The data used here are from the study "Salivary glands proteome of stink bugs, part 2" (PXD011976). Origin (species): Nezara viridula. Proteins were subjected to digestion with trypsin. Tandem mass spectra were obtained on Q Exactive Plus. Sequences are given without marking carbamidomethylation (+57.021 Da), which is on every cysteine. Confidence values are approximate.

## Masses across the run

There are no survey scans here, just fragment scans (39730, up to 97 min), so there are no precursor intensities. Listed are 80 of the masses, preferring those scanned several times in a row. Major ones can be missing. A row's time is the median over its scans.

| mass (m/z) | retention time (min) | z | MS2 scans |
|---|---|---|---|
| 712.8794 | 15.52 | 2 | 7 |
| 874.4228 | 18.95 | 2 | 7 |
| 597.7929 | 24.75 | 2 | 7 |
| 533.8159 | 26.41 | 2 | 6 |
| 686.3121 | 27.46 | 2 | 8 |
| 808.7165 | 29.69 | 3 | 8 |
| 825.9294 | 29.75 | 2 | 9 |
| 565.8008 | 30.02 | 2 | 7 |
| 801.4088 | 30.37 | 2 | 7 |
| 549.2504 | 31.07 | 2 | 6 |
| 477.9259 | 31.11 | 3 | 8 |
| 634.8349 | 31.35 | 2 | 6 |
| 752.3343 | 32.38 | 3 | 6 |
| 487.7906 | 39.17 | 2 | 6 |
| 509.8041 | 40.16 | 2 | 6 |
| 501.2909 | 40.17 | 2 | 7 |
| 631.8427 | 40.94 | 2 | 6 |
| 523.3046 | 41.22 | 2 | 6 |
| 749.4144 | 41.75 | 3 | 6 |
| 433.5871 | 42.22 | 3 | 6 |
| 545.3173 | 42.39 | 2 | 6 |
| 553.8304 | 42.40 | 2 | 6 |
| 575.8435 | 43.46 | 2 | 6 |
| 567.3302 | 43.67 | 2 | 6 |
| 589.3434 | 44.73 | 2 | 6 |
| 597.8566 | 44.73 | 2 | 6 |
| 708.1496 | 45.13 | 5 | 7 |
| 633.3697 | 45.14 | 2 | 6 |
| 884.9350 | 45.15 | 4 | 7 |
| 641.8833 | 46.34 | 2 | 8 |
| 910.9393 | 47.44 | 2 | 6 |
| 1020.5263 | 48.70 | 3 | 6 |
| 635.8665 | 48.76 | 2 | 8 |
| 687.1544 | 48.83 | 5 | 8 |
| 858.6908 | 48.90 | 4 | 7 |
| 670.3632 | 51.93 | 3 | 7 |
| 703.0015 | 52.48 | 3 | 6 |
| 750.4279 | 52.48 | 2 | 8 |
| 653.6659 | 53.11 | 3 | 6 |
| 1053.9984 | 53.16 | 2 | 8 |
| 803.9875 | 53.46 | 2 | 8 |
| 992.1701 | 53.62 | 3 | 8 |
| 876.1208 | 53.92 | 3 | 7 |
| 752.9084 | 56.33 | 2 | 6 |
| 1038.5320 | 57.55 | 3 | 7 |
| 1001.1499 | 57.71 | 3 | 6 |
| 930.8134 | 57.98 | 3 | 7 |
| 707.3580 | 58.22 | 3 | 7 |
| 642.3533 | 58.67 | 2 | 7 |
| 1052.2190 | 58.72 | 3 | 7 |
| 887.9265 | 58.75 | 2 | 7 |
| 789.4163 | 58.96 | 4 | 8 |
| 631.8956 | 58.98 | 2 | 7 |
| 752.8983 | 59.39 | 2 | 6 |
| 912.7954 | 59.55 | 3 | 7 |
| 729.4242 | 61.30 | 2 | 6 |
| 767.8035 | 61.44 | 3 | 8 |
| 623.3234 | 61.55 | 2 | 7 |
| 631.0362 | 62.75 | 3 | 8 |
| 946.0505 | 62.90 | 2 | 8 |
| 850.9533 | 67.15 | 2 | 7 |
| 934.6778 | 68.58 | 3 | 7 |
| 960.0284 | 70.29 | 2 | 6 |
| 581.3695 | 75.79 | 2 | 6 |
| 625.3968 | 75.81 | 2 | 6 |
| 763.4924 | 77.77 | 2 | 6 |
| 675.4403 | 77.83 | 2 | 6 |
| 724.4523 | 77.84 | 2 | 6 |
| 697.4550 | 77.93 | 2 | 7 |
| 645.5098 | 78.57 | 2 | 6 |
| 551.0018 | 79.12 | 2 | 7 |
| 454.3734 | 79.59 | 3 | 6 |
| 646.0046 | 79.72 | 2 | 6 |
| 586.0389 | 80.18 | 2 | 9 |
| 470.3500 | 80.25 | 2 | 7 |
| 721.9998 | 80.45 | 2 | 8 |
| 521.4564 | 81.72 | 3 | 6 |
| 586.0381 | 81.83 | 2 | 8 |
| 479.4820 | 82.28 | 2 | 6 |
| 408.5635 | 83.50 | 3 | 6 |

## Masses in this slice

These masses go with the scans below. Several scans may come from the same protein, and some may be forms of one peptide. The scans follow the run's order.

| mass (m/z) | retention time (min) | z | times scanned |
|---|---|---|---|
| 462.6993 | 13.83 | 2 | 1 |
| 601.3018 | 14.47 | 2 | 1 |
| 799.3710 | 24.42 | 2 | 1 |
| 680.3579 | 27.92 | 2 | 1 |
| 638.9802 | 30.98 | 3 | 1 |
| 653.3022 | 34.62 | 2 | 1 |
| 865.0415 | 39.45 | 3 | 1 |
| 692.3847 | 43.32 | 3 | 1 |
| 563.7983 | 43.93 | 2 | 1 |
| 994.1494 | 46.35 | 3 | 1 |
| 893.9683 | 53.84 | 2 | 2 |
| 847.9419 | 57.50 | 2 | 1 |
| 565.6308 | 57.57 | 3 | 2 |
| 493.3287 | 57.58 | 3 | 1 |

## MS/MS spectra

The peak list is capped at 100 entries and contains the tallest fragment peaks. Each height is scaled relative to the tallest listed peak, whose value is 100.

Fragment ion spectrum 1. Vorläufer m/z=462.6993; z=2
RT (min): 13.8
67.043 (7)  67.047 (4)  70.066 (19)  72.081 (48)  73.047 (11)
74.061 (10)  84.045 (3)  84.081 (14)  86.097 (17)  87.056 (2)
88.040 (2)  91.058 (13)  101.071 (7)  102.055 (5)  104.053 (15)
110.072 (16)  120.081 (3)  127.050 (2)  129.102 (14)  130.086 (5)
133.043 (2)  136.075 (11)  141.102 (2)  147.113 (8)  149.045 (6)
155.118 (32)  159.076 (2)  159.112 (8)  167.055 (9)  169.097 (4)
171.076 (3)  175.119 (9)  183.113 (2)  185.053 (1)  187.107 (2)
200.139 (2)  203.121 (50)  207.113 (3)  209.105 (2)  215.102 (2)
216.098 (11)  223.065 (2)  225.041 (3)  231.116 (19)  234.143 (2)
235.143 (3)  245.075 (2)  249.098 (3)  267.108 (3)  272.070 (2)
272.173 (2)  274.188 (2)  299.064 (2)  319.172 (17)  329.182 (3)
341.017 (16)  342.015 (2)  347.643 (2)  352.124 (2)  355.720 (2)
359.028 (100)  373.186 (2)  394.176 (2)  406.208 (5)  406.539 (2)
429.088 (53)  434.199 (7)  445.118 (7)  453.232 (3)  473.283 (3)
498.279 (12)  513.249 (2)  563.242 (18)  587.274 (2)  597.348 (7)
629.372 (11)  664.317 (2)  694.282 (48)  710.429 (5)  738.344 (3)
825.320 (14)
Putative peptide: VMMEDGSR
Match confidence: 0.99
Competing matches: none close
Ions assigned: 175.119 -> y1, 319.172 -> y3, 434.199 -> y4, 563.242 -> y5, 694.282 -> y6, 347.643 -> y6^2, 825.320 -> y7, 231.116 -> b2, 203.121 -> a2, 72.081 -> V immonium, 84.045 -> E-H2O immonium, 88.040 -> D immonium, 102.055 -> E immonium, 104.053 -> M immonium

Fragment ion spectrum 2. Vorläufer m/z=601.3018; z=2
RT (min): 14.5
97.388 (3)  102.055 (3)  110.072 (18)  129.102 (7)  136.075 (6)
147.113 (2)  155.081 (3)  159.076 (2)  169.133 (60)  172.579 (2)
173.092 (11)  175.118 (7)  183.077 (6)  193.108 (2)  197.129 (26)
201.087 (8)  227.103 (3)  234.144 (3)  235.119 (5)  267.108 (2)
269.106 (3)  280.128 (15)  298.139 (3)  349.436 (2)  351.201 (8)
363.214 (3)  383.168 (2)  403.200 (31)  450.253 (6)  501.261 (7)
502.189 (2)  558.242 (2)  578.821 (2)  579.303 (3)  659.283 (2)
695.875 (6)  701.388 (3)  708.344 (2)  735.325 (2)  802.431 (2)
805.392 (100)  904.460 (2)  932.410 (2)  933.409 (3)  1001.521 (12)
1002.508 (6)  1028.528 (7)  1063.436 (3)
Putative peptide: EAPVPEETTTK
Match confidence: 0.99
Competing matches: none close
Ions assigned: 147.113 -> y1, 450.253 -> y4, 579.303 -> y5, 708.344 -> y6, 805.392 -> y7, 403.200 -> y7^2, 904.460 -> y8, 1001.521 -> y9, 501.261 -> y9^2, 201.087 -> b2, 298.139 -> b3, 129.102 -> y1-H2O, 183.077 -> b2-H2O, 280.128 -> b3-H2O, 102.055 -> a1, 173.092 -> a2, 169.133 -> internal-PV-CO, 197.129 -> internal-PV, 227.103 -> internal-PE, 558.242 -> internal-PEETT, 659.283 -> internal-PEETTT

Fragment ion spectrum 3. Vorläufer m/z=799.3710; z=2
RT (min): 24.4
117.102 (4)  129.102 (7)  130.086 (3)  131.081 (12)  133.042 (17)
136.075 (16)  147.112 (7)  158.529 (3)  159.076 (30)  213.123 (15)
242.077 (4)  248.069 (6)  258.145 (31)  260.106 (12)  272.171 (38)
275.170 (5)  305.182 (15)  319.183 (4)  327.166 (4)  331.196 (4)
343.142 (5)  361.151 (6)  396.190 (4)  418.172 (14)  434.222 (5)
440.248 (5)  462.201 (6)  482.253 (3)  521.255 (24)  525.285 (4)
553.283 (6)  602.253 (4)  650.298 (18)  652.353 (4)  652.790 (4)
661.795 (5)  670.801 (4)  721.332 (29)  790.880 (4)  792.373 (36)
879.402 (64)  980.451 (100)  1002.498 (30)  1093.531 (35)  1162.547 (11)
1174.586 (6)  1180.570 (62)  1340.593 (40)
Putative peptide: SAVCSLTSAAESEGTK
Match confidence: 0.99
Competing matches: none close
Ions assigned: 147.112 -> y1, 305.182 -> y3, 434.222 -> y4, 521.255 -> y5, 650.298 -> y6, 721.332 -> y7, 792.373 -> y8, 879.402 -> y9, 980.451 -> y10, 1093.531 -> y11, 1180.570 -> y12, 1340.593 -> y13, 670.801 -> y13^2, 159.076 -> b2, 258.145 -> b3, 418.172 -> b4, 129.102 -> y1-H2O, 130.086 -> y1-NH3, 1162.547 -> y12-H2O, 661.795 -> y13-H2O^2, 131.081 -> a2, 248.069 -> internal-CS, 260.106 -> internal-VC, 343.142 -> internal-CSL-H2O, 361.151 -> internal-CSL, 462.201 -> internal-CSLT, 133.042 -> C(cam) immonium

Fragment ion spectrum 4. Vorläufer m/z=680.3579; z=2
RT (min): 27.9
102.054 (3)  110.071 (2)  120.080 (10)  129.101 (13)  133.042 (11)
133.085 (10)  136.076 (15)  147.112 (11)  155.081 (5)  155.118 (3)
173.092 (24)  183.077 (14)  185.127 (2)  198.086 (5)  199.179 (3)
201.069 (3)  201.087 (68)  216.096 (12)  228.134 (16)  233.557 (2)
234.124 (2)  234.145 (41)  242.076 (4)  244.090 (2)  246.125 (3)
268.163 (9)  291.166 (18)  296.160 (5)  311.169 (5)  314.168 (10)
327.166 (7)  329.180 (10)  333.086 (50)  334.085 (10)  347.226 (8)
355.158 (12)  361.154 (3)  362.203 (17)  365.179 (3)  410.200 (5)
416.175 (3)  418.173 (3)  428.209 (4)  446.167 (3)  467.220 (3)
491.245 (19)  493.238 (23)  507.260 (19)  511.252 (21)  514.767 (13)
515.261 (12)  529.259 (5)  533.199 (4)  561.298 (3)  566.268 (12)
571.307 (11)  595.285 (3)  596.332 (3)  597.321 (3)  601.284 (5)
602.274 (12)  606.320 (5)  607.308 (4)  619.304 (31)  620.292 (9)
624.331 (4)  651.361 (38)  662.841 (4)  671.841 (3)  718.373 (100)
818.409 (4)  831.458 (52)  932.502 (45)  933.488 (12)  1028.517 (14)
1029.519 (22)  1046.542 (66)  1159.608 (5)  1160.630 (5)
Putative peptide: EAINTIVQEAGSK
Match confidence: 0.99
Competing matches: none close
Ions assigned: 147.112 -> y1, 234.145 -> y2, 291.166 -> y3, 362.203 -> y4, 491.245 -> y5, 619.304 -> y6, 718.373 -> y7, 831.458 -> y8, 932.502 -> y9, 1046.542 -> y10, 201.087 -> b2, 314.168 -> b3, 428.209 -> b4, 529.259 -> b5, 129.101 -> y1-H2O, 602.274 -> y6-NH3, 1029.519 -> y10-NH3, 514.767 -> y10-H2O^2, 515.261 -> y10-NH3^2, 571.307 -> y11-H2O^2, 183.077 -> b2-H2O, 296.160 -> b3-H2O, 410.200 -> b4-H2O, 511.252 -> b5-H2O, 624.331 -> b6-H2O, 102.054 -> a1, 173.092 -> a2, 671.841 -> prec-NH3^2, 185.127 -> internal-AI, 198.086 -> internal-NT-H2O, 216.096 -> internal-NT, 228.134 -> internal-IN, 311.169 -> internal-INT-H2O, 329.180 -> internal-INT

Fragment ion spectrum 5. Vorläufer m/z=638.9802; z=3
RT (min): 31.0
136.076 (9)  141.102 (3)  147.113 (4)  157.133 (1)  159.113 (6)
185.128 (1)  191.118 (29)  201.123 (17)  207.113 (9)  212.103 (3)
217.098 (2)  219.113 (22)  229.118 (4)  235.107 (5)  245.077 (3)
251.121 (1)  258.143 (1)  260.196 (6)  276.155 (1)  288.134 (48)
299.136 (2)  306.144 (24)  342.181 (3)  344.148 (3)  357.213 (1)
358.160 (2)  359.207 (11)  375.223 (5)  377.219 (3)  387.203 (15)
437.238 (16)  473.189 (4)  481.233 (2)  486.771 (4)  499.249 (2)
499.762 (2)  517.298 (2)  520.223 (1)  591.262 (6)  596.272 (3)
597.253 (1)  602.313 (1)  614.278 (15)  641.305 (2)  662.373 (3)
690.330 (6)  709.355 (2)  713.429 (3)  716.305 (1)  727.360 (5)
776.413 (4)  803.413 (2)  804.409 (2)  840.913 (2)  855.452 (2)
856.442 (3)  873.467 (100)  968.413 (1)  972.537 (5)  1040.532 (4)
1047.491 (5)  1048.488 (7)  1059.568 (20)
Putative peptide: AYVEQHFPDDPVLQEK
Match confidence: 0.75
Competing matches: none close
Ions assigned: 147.113 -> y1, 276.155 -> y2, 517.298 -> y4, 713.429 -> y6, 357.213 -> y6^2, 1040.532 -> y9, 840.913 -> y14^2, 235.107 -> b2, 258.143 -> y2-H2O, 217.098 -> b2-H2O, 207.113 -> a2, 136.076 -> Y immonium
Probable second peptide in the scan: AFSVPNSTVDIK [z=2] - 219.113 -> b2, 260.196 -> y2, 306.144 -> b3, 375.223 -> y3, 662.373 -> y6, 776.413 -> y7, 873.467 -> y8, 972.537 -> y9, 1059.568 -> y10

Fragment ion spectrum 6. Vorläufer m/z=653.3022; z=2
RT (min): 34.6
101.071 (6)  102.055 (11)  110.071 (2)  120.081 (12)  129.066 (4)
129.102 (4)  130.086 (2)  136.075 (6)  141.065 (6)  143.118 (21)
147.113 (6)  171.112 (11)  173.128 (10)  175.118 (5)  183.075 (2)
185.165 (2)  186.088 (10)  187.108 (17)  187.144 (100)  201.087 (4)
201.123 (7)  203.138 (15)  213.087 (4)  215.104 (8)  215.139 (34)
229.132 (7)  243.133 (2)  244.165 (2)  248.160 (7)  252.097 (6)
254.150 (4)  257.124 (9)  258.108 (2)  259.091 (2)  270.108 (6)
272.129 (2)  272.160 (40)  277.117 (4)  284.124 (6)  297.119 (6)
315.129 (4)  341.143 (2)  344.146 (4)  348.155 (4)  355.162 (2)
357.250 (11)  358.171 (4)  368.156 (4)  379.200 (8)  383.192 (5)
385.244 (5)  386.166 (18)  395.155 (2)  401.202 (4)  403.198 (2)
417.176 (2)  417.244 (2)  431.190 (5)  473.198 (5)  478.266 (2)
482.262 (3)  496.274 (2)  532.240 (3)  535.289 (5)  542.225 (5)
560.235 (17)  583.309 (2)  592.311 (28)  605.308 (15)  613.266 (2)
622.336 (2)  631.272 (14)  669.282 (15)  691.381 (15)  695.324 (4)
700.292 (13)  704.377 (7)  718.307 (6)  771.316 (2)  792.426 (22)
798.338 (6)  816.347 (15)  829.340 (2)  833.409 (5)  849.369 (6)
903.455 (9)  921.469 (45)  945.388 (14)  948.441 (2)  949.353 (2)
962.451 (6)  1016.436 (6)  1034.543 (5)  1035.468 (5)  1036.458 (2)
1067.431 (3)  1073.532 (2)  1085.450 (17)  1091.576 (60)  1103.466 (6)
Putative peptide: DVEEEVGMLER
Match confidence: 0.75
Competing matches: none close
Ions assigned: 175.118 -> y1, 417.244 -> y3, 605.308 -> y5, 704.377 -> y6, 833.409 -> y7, 962.451 -> y8, 215.104 -> b2, 344.146 -> b3, 187.108 -> a2, 102.055 -> E immonium

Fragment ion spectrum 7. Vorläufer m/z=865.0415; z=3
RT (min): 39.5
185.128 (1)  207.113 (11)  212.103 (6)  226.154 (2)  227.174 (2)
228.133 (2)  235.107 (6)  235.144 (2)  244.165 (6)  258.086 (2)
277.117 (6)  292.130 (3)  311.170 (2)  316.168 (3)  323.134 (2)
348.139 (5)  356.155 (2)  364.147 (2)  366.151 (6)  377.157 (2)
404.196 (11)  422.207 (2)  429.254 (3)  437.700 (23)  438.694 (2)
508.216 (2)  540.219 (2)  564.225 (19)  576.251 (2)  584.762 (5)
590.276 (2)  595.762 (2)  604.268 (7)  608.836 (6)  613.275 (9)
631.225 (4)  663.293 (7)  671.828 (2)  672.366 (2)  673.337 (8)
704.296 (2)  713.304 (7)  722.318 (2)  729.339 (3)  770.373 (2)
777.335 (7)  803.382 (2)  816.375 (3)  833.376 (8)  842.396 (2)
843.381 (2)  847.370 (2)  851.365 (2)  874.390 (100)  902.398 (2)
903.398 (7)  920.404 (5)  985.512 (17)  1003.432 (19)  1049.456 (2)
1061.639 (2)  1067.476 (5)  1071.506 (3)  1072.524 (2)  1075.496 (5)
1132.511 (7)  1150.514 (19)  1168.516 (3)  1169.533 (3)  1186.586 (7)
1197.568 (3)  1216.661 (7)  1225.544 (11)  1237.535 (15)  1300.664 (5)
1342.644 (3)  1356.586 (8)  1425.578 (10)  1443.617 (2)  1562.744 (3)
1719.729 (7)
Putative peptide: NNHPPICSFTGMSFEPNVCCPK
Match confidence: 0.99
Competing matches: none close
Ions assigned: 244.165 -> y2, 404.196 -> y3, 564.225 -> y4, 663.293 -> y5, 777.335 -> y6, 874.390 -> y7, 437.700 -> y7^2, 1003.432 -> y8, 1150.514 -> y9, 1237.535 -> y10, 1425.578 -> y12, 713.304 -> y12^2, 366.151 -> b3, 673.337 -> b6, 833.376 -> b7, 920.404 -> b8, 1067.476 -> b9, 1168.516 -> b10, 584.762 -> b10^2, 1225.544 -> b11, 613.275 -> b11^2, 1356.586 -> b12, 1443.617 -> b13, 722.318 -> b13^2, 1719.729 -> b15, 226.154 -> y2-H2O, 1132.511 -> y9-H2O, 704.296 -> y12-H2O^2, 348.139 -> b3-H2O, 902.398 -> b8-H2O, 1049.456 -> b9-H2O, 576.251 -> b10-NH3^2, 604.268 -> b11-H2O^2, 851.365 -> b15-H2O^2, 207.113 -> internal-SF-CO, 212.103 -> internal-PN, 235.107 -> internal-SF, 277.117 -> internal-FE, 311.170 -> internal-PNV

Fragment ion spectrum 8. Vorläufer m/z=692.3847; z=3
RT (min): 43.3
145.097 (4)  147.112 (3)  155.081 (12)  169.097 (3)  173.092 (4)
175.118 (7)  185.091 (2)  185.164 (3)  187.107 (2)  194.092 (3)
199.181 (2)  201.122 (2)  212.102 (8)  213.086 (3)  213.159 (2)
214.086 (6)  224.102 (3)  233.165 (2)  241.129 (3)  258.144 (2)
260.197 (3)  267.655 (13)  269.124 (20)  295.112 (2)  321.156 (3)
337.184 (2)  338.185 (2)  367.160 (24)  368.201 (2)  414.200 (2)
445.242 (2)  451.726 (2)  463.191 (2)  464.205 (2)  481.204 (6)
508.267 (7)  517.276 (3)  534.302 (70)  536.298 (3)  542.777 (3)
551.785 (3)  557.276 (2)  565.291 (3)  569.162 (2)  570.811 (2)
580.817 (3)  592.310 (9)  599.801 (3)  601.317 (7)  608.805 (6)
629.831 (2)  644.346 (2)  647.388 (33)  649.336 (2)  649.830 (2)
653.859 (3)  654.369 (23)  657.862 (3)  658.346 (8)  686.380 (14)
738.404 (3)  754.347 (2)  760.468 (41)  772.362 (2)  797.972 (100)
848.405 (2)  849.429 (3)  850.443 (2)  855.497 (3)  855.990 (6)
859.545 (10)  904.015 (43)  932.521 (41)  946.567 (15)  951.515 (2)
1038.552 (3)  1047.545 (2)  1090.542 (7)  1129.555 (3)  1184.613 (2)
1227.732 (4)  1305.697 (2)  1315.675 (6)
Putative peptide: GGPGPDPNRPALSVIIPVYR
Match confidence: 0.99
Competing matches: none close
Ions assigned: 175.118 -> y1, 338.185 -> y2, 534.302 -> y4, 267.655 -> y4^2, 647.388 -> y5, 760.468 -> y6, 859.545 -> y7, 946.567 -> y8, 1227.732 -> y11, 797.972 -> y14^2, 855.497 -> y15^2, 904.015 -> y16^2, 932.521 -> y17^2, 654.369 -> y18^3, 212.102 -> b3, 269.124 -> b4, 481.204 -> b6, 848.405 -> b9, 565.291 -> b12^2, 608.805 -> b13^2, 1315.675 -> b14, 658.346 -> b14^2, 321.156 -> y2-NH3, 517.276 -> y4-NH3, 194.092 -> b3-H2O, 463.191 -> b6-H2O, 599.801 -> b13-H2O^2, 649.336 -> b14-H2O^2, 649.830 -> b14-NH3^2, 241.129 -> a4, 686.380 -> prec-H2O^3, 155.081 -> internal-GP, 169.097 -> internal-PA, 185.091 -> internal-PD-CO, 185.164 -> internal-VI-CO, 187.107 -> internal-SV, 201.122 -> internal-LS, 213.086 -> internal-PD, 213.159 -> internal-VI, 367.160 -> internal-PGPD, 368.201 -> internal-PNR

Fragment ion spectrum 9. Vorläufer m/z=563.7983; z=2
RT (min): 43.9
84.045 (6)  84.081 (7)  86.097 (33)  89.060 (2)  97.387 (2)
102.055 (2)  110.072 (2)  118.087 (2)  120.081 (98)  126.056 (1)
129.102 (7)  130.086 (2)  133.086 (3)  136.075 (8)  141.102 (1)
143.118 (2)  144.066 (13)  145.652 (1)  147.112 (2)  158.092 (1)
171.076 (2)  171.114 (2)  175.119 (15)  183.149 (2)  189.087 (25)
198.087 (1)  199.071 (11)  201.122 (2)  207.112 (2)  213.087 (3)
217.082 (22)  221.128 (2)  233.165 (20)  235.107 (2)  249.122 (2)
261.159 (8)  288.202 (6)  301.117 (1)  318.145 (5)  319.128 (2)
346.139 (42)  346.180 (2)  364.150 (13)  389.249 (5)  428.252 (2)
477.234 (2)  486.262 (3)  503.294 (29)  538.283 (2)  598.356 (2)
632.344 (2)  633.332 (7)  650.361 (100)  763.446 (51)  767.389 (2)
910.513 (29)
Putative peptide: DTFLFNTLR
Match confidence: 0.99
Competing matches: none close
Ions assigned: 175.119 -> y1, 288.202 -> y2, 389.249 -> y3, 503.294 -> y4, 650.361 -> y5, 763.446 -> y6, 910.513 -> y7, 217.082 -> b2, 364.150 -> b3, 477.234 -> b4, 158.092 -> y1-NH3, 486.262 -> y4-NH3, 632.344 -> y5-H2O, 633.332 -> y5-NH3, 199.071 -> b2-H2O, 346.139 -> b3-H2O, 189.087 -> a2, 221.128 -> internal-TF-CO, 233.165 -> internal-FL-CO, 249.122 -> internal-TF, 261.159 -> internal-FL, 86.097 -> L/I immonium, 120.081 -> F immonium

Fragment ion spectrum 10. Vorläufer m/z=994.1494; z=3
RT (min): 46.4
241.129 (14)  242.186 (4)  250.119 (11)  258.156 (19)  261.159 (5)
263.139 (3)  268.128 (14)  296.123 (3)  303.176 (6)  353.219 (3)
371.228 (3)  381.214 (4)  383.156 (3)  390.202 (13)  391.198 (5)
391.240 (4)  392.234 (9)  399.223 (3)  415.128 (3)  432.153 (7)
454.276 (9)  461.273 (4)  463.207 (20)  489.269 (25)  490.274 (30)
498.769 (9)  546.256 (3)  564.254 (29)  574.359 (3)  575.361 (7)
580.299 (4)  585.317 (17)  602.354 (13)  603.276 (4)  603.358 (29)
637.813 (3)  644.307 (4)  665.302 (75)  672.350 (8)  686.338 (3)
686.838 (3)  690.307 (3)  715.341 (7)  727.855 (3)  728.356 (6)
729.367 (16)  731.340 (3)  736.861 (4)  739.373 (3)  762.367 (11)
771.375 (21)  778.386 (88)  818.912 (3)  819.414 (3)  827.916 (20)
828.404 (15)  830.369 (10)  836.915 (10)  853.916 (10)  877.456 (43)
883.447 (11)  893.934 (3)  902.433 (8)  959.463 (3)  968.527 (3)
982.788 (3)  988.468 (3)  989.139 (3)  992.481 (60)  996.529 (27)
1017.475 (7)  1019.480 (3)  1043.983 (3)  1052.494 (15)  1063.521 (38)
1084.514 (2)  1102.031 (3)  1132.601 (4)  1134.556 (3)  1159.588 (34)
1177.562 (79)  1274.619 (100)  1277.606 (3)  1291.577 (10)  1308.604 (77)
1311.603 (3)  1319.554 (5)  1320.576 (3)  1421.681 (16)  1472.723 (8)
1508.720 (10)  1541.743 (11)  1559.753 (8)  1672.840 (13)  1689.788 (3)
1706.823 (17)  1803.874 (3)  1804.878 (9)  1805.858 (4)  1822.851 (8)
Putative peptide: TRPVMSGPGLYDPTSIMNADVLTTCQR
Match confidence: 0.99
Competing matches: none close
Ions assigned: 303.176 -> y2, 463.207 -> y3, 564.254 -> y4, 665.302 -> y5, 778.386 -> y6, 877.456 -> y7, 992.481 -> y8, 1063.521 -> y9, 1177.562 -> y10, 1308.604 -> y11, 1421.681 -> y12, 1508.720 -> y13, 1706.823 -> y15, 853.916 -> y15^2, 258.156 -> b2, 454.276 -> b4, 585.317 -> b5, 672.350 -> b6, 729.367 -> b7, 883.447 -> b9, 996.529 -> b10, 498.769 -> b10^2, 1159.588 -> b11, 580.299 -> b11^2, 1274.619 -> b12, 637.813 -> b12^2, 686.338 -> b13^2, 1472.723 -> b14, 736.861 -> b14^2, 1559.753 -> b15, 1672.840 -> b16, 836.915 -> b16^2, 1803.874 -> b17, 902.433 -> b17^2, 959.463 -> b18^2, 1052.494 -> b20^2, 1102.031 -> b21^2, 1291.577 -> y11-NH3, 1689.788 -> y15-NH3, 241.129 -> b2-NH3, 727.855 -> b14-H2O^2, 728.356 -> b14-NH3^2, 1541.743 -> b15-H2O, 771.375 -> b15-H2O^2, 827.916 -> b16-H2O^2, 828.404 -> b16-NH3^2, 893.934 -> b17-NH3^2, 1043.983 -> b20-NH3^2, 988.468 -> prec-NH3^3, 399.223 -> internal-PTSI, 432.153 -> internal-MNAD, 546.256 -> internal-PGLYD, 644.307 -> internal-PTSIMN, 686.838 -> b13^2+i

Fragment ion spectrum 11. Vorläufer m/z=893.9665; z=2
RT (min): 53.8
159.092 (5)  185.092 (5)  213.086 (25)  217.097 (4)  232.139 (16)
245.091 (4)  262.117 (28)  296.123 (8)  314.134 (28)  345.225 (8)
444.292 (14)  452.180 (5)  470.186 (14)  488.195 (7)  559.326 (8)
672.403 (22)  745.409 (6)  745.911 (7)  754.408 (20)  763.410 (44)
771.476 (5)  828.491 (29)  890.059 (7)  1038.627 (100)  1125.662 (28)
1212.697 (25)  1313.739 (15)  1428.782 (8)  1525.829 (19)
Putative peptide: FNPDTSSPLGVLDVIGR
Match confidence: 0.99
Competing matches: none close
Ions assigned: 232.139 -> y2, 345.225 -> y3, 444.292 -> y4, 559.326 -> y5, 672.403 -> y6, 771.476 -> y7, 828.491 -> y8, 1038.627 -> y10, 1125.662 -> y11, 1212.697 -> y12, 1313.739 -> y13, 1428.782 -> y14, 1525.829 -> y15, 763.410 -> y15^2, 262.117 -> b2, 754.408 -> y15-H2O^2, 245.091 -> b2-NH3, 185.092 -> internal-SP, 213.086 -> internal-PD, 296.123 -> internal-PDT-H2O, 314.134 -> internal-PDT, 488.195 -> internal-PDTSS

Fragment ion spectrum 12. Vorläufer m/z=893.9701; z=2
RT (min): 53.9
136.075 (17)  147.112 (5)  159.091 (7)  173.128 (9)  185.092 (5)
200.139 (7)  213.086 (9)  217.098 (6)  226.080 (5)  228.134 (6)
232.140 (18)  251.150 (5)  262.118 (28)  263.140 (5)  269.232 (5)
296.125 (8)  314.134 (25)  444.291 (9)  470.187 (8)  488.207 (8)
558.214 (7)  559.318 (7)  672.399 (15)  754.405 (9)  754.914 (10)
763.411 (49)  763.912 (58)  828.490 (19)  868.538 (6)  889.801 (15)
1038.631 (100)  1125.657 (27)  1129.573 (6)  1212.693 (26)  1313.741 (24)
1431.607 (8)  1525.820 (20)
Same precursor as scan 11 and at about the same time. Recurring here: that scan's y6, y8, y10, y11, y12, y13, y15 and y15^2.
Putative peptide: FNPDTSSPLGVLDVIGR
Match confidence: 0.99
Competing matches: none close
Ions assigned: 232.140 -> y2, 444.291 -> y4, 559.318 -> y5, 672.399 -> y6, 828.490 -> y8, 1038.631 -> y10, 1125.657 -> y11, 1212.693 -> y12, 1313.741 -> y13, 1525.820 -> y15, 763.411 -> y15^2, 262.118 -> b2, 754.405 -> y15-H2O^2, 558.214 -> b5-NH3, 185.092 -> internal-SP, 213.086 -> internal-PD, 296.125 -> internal-PDT-H2O, 314.134 -> internal-PDT, 763.912 -> y15^2+i

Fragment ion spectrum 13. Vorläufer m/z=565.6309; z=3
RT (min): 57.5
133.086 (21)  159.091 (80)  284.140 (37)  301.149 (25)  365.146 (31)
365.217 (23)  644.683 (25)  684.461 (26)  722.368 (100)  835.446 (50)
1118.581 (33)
Putative peptide: VSNYIPWIEEVAFK
Match confidence: 0.90
Competing matches: none close
Ions assigned: 365.217 -> y3, 722.368 -> y6, 835.446 -> y7, 1118.581 -> y9, 301.149 -> b3, 284.140 -> internal-PW, 365.146 -> internal-SNY, 159.091 -> W immonium

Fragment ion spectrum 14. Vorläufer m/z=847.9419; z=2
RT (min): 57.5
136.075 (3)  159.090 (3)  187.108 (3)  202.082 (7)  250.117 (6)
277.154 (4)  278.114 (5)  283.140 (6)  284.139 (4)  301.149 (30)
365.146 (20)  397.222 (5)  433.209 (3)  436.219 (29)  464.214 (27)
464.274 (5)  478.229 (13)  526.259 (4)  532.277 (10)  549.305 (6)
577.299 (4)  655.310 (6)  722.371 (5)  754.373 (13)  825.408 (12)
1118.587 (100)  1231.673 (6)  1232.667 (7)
Same neutral mass as scan 13, at another charge and at about the same time. Shared peaks include scan 13's b3, y6 and y9.
Putative peptide: VSNYIPWIEEVAFK
Match confidence: 0.90
Competing matches: none close
Ions assigned: 722.371 -> y6, 1118.587 -> y9, 1231.673 -> y10, 187.108 -> b2, 301.149 -> b3, 464.214 -> b4, 577.299 -> b5, 277.154 -> y2-NH3, 283.140 -> b3-H2O, 436.219 -> a4, 549.305 -> a5, 202.082 -> internal-SN, 250.117 -> internal-NY-CO, 278.114 -> internal-NY, 284.139 -> internal-PW, 365.146 -> internal-SNY, 397.222 -> internal-IPW, 478.229 -> internal-SNYI, 655.310 -> internal-PWIEE, 754.373 -> internal-PWIEEV, 136.075 -> Y immonium, 159.090 -> W immonium, 1232.667 -> y10+i

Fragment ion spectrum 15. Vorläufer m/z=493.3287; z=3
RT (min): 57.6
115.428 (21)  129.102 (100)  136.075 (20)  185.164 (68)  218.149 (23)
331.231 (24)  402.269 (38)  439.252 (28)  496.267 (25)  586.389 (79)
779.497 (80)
Putative peptide: VLKPLLDIAIALAK
Match confidence: 0.90
Competing matches: none close
Ions assigned: 218.149 -> y2, 331.231 -> y3, 402.269 -> y4, 586.389 -> y6, 779.497 -> b7, 129.102 -> y1-H2O, 185.164 -> a2, 439.252 -> internal-PLLD

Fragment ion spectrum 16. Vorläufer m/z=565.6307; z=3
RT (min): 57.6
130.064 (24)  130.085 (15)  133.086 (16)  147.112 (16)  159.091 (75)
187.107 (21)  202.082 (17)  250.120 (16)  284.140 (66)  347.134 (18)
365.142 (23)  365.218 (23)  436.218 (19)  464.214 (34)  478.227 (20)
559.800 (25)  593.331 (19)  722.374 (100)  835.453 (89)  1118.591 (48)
The same precursor as scan 13 and at about the same time. Recurring here: that scan's y3, y6, y7 and y9.
Putative peptide: VSNYIPWIEEVAFK
Match confidence: 0.99
Competing matches: none close
Ions assigned: 147.112 -> y1, 365.218 -> y3, 593.331 -> y5, 722.374 -> y6, 835.453 -> y7, 1118.591 -> y9, 559.800 -> y9^2, 187.107 -> b2, 464.214 -> b4, 130.085 -> y1-NH3, 436.218 -> a4, 202.082 -> internal-SN, 284.140 -> internal-PW, 347.134 -> internal-SNY-H2O, 365.142 -> internal-SNY, 478.227 -> internal-SNYI, 159.091 -> W immonium

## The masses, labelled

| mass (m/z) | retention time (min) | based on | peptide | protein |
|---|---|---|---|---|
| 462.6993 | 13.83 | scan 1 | VMMEDGSR | Phosphoglucomutase (A0A9P0E1N4) |
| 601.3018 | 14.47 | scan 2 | EAPVPEETTTK | Uncharacterized protein (A0A9P0MVC6) |
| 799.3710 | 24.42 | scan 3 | SAVCSLTSAAESEGTK | Uncharacterized protein (A0A9P0MVC6) |
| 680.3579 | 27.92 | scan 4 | EAINTIVQEAGSK | Uncharacterized protein (A0A9P0MVC6) |
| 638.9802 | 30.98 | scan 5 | AYVEQHFPDDPVLQEK (uncertain) | Golgi resident protein GCP60 (A0A9P0DVB2), if the peptide is right |
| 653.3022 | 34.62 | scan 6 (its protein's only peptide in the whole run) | DVEEEVGMLER (uncertain) | Amino acid transporter transmembrane domain-containing protein (A0A9P0EE76), if the peptide is right (rests on one peptide) |
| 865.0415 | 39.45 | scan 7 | NNHPPICSFTGMSFEPNVCCPK | Uncharacterized protein (A0A9P0HPL9) |
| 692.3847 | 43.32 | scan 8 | GGPGPDPNRPALSVIIPVYR | Golgi resident protein GCP60 (A0A9P0DVB2) |
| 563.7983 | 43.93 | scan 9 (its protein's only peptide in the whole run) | DTFLFNTLR | Phosphatidylinositol-4,5-bisphosphate 4-phosphatase (A0A9P0HAH3) (rests on one peptide) |
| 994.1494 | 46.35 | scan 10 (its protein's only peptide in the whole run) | TRPVMSGPGLYDPTSIMNADVLTTCQR | Cornichon (A0A9P0HPX0) (rests on one peptide) |
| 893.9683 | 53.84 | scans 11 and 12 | FNPDTSSPLGVLDVIGR | Golgi resident protein GCP60 (A0A9P0DVB2) |
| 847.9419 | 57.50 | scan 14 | VSNYIPWIEEVAFK | Uncharacterized protein (A0A9P0HPL9) |
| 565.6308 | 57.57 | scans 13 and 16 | VSNYIPWIEEVAFK | Uncharacterized protein (A0A9P0HPL9) |
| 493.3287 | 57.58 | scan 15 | VLKPLLDIAIALAK | Phosphoglucomutase (A0A9P0E1N4) |

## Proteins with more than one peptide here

- Scans 1 and 15: 2 peptides of Phosphoglucomutase (NEZAVI_LOCUS3048, A0A9P0E1N4). These scans cover residues 300-307 and 343-356 of its 370 residues.
- Scans 2, 3 and 4: 3 peptides of Uncharacterized protein (NEZAVI_LOCUS12389, A0A9P0MVC6). These scans cover residues 164-174, 218-233 and 247-259 of its 448 residues.
- Scans 7, 13, 14 and 16: 2 peptides of Uncharacterized protein (NEZAVI_LOCUS13956, A0A9P0HPL9). These scans cover residues 51-72 and 389-402 of its 406 residues.
- Scans 8, 11 and 12: 2 peptides of Golgi resident protein GCP60 (NEZAVI_LOCUS139, A0A9P0DVB2). These scans cover residues 92-108 and 412-431 of its 475 residues. Scan 5 may belong here too.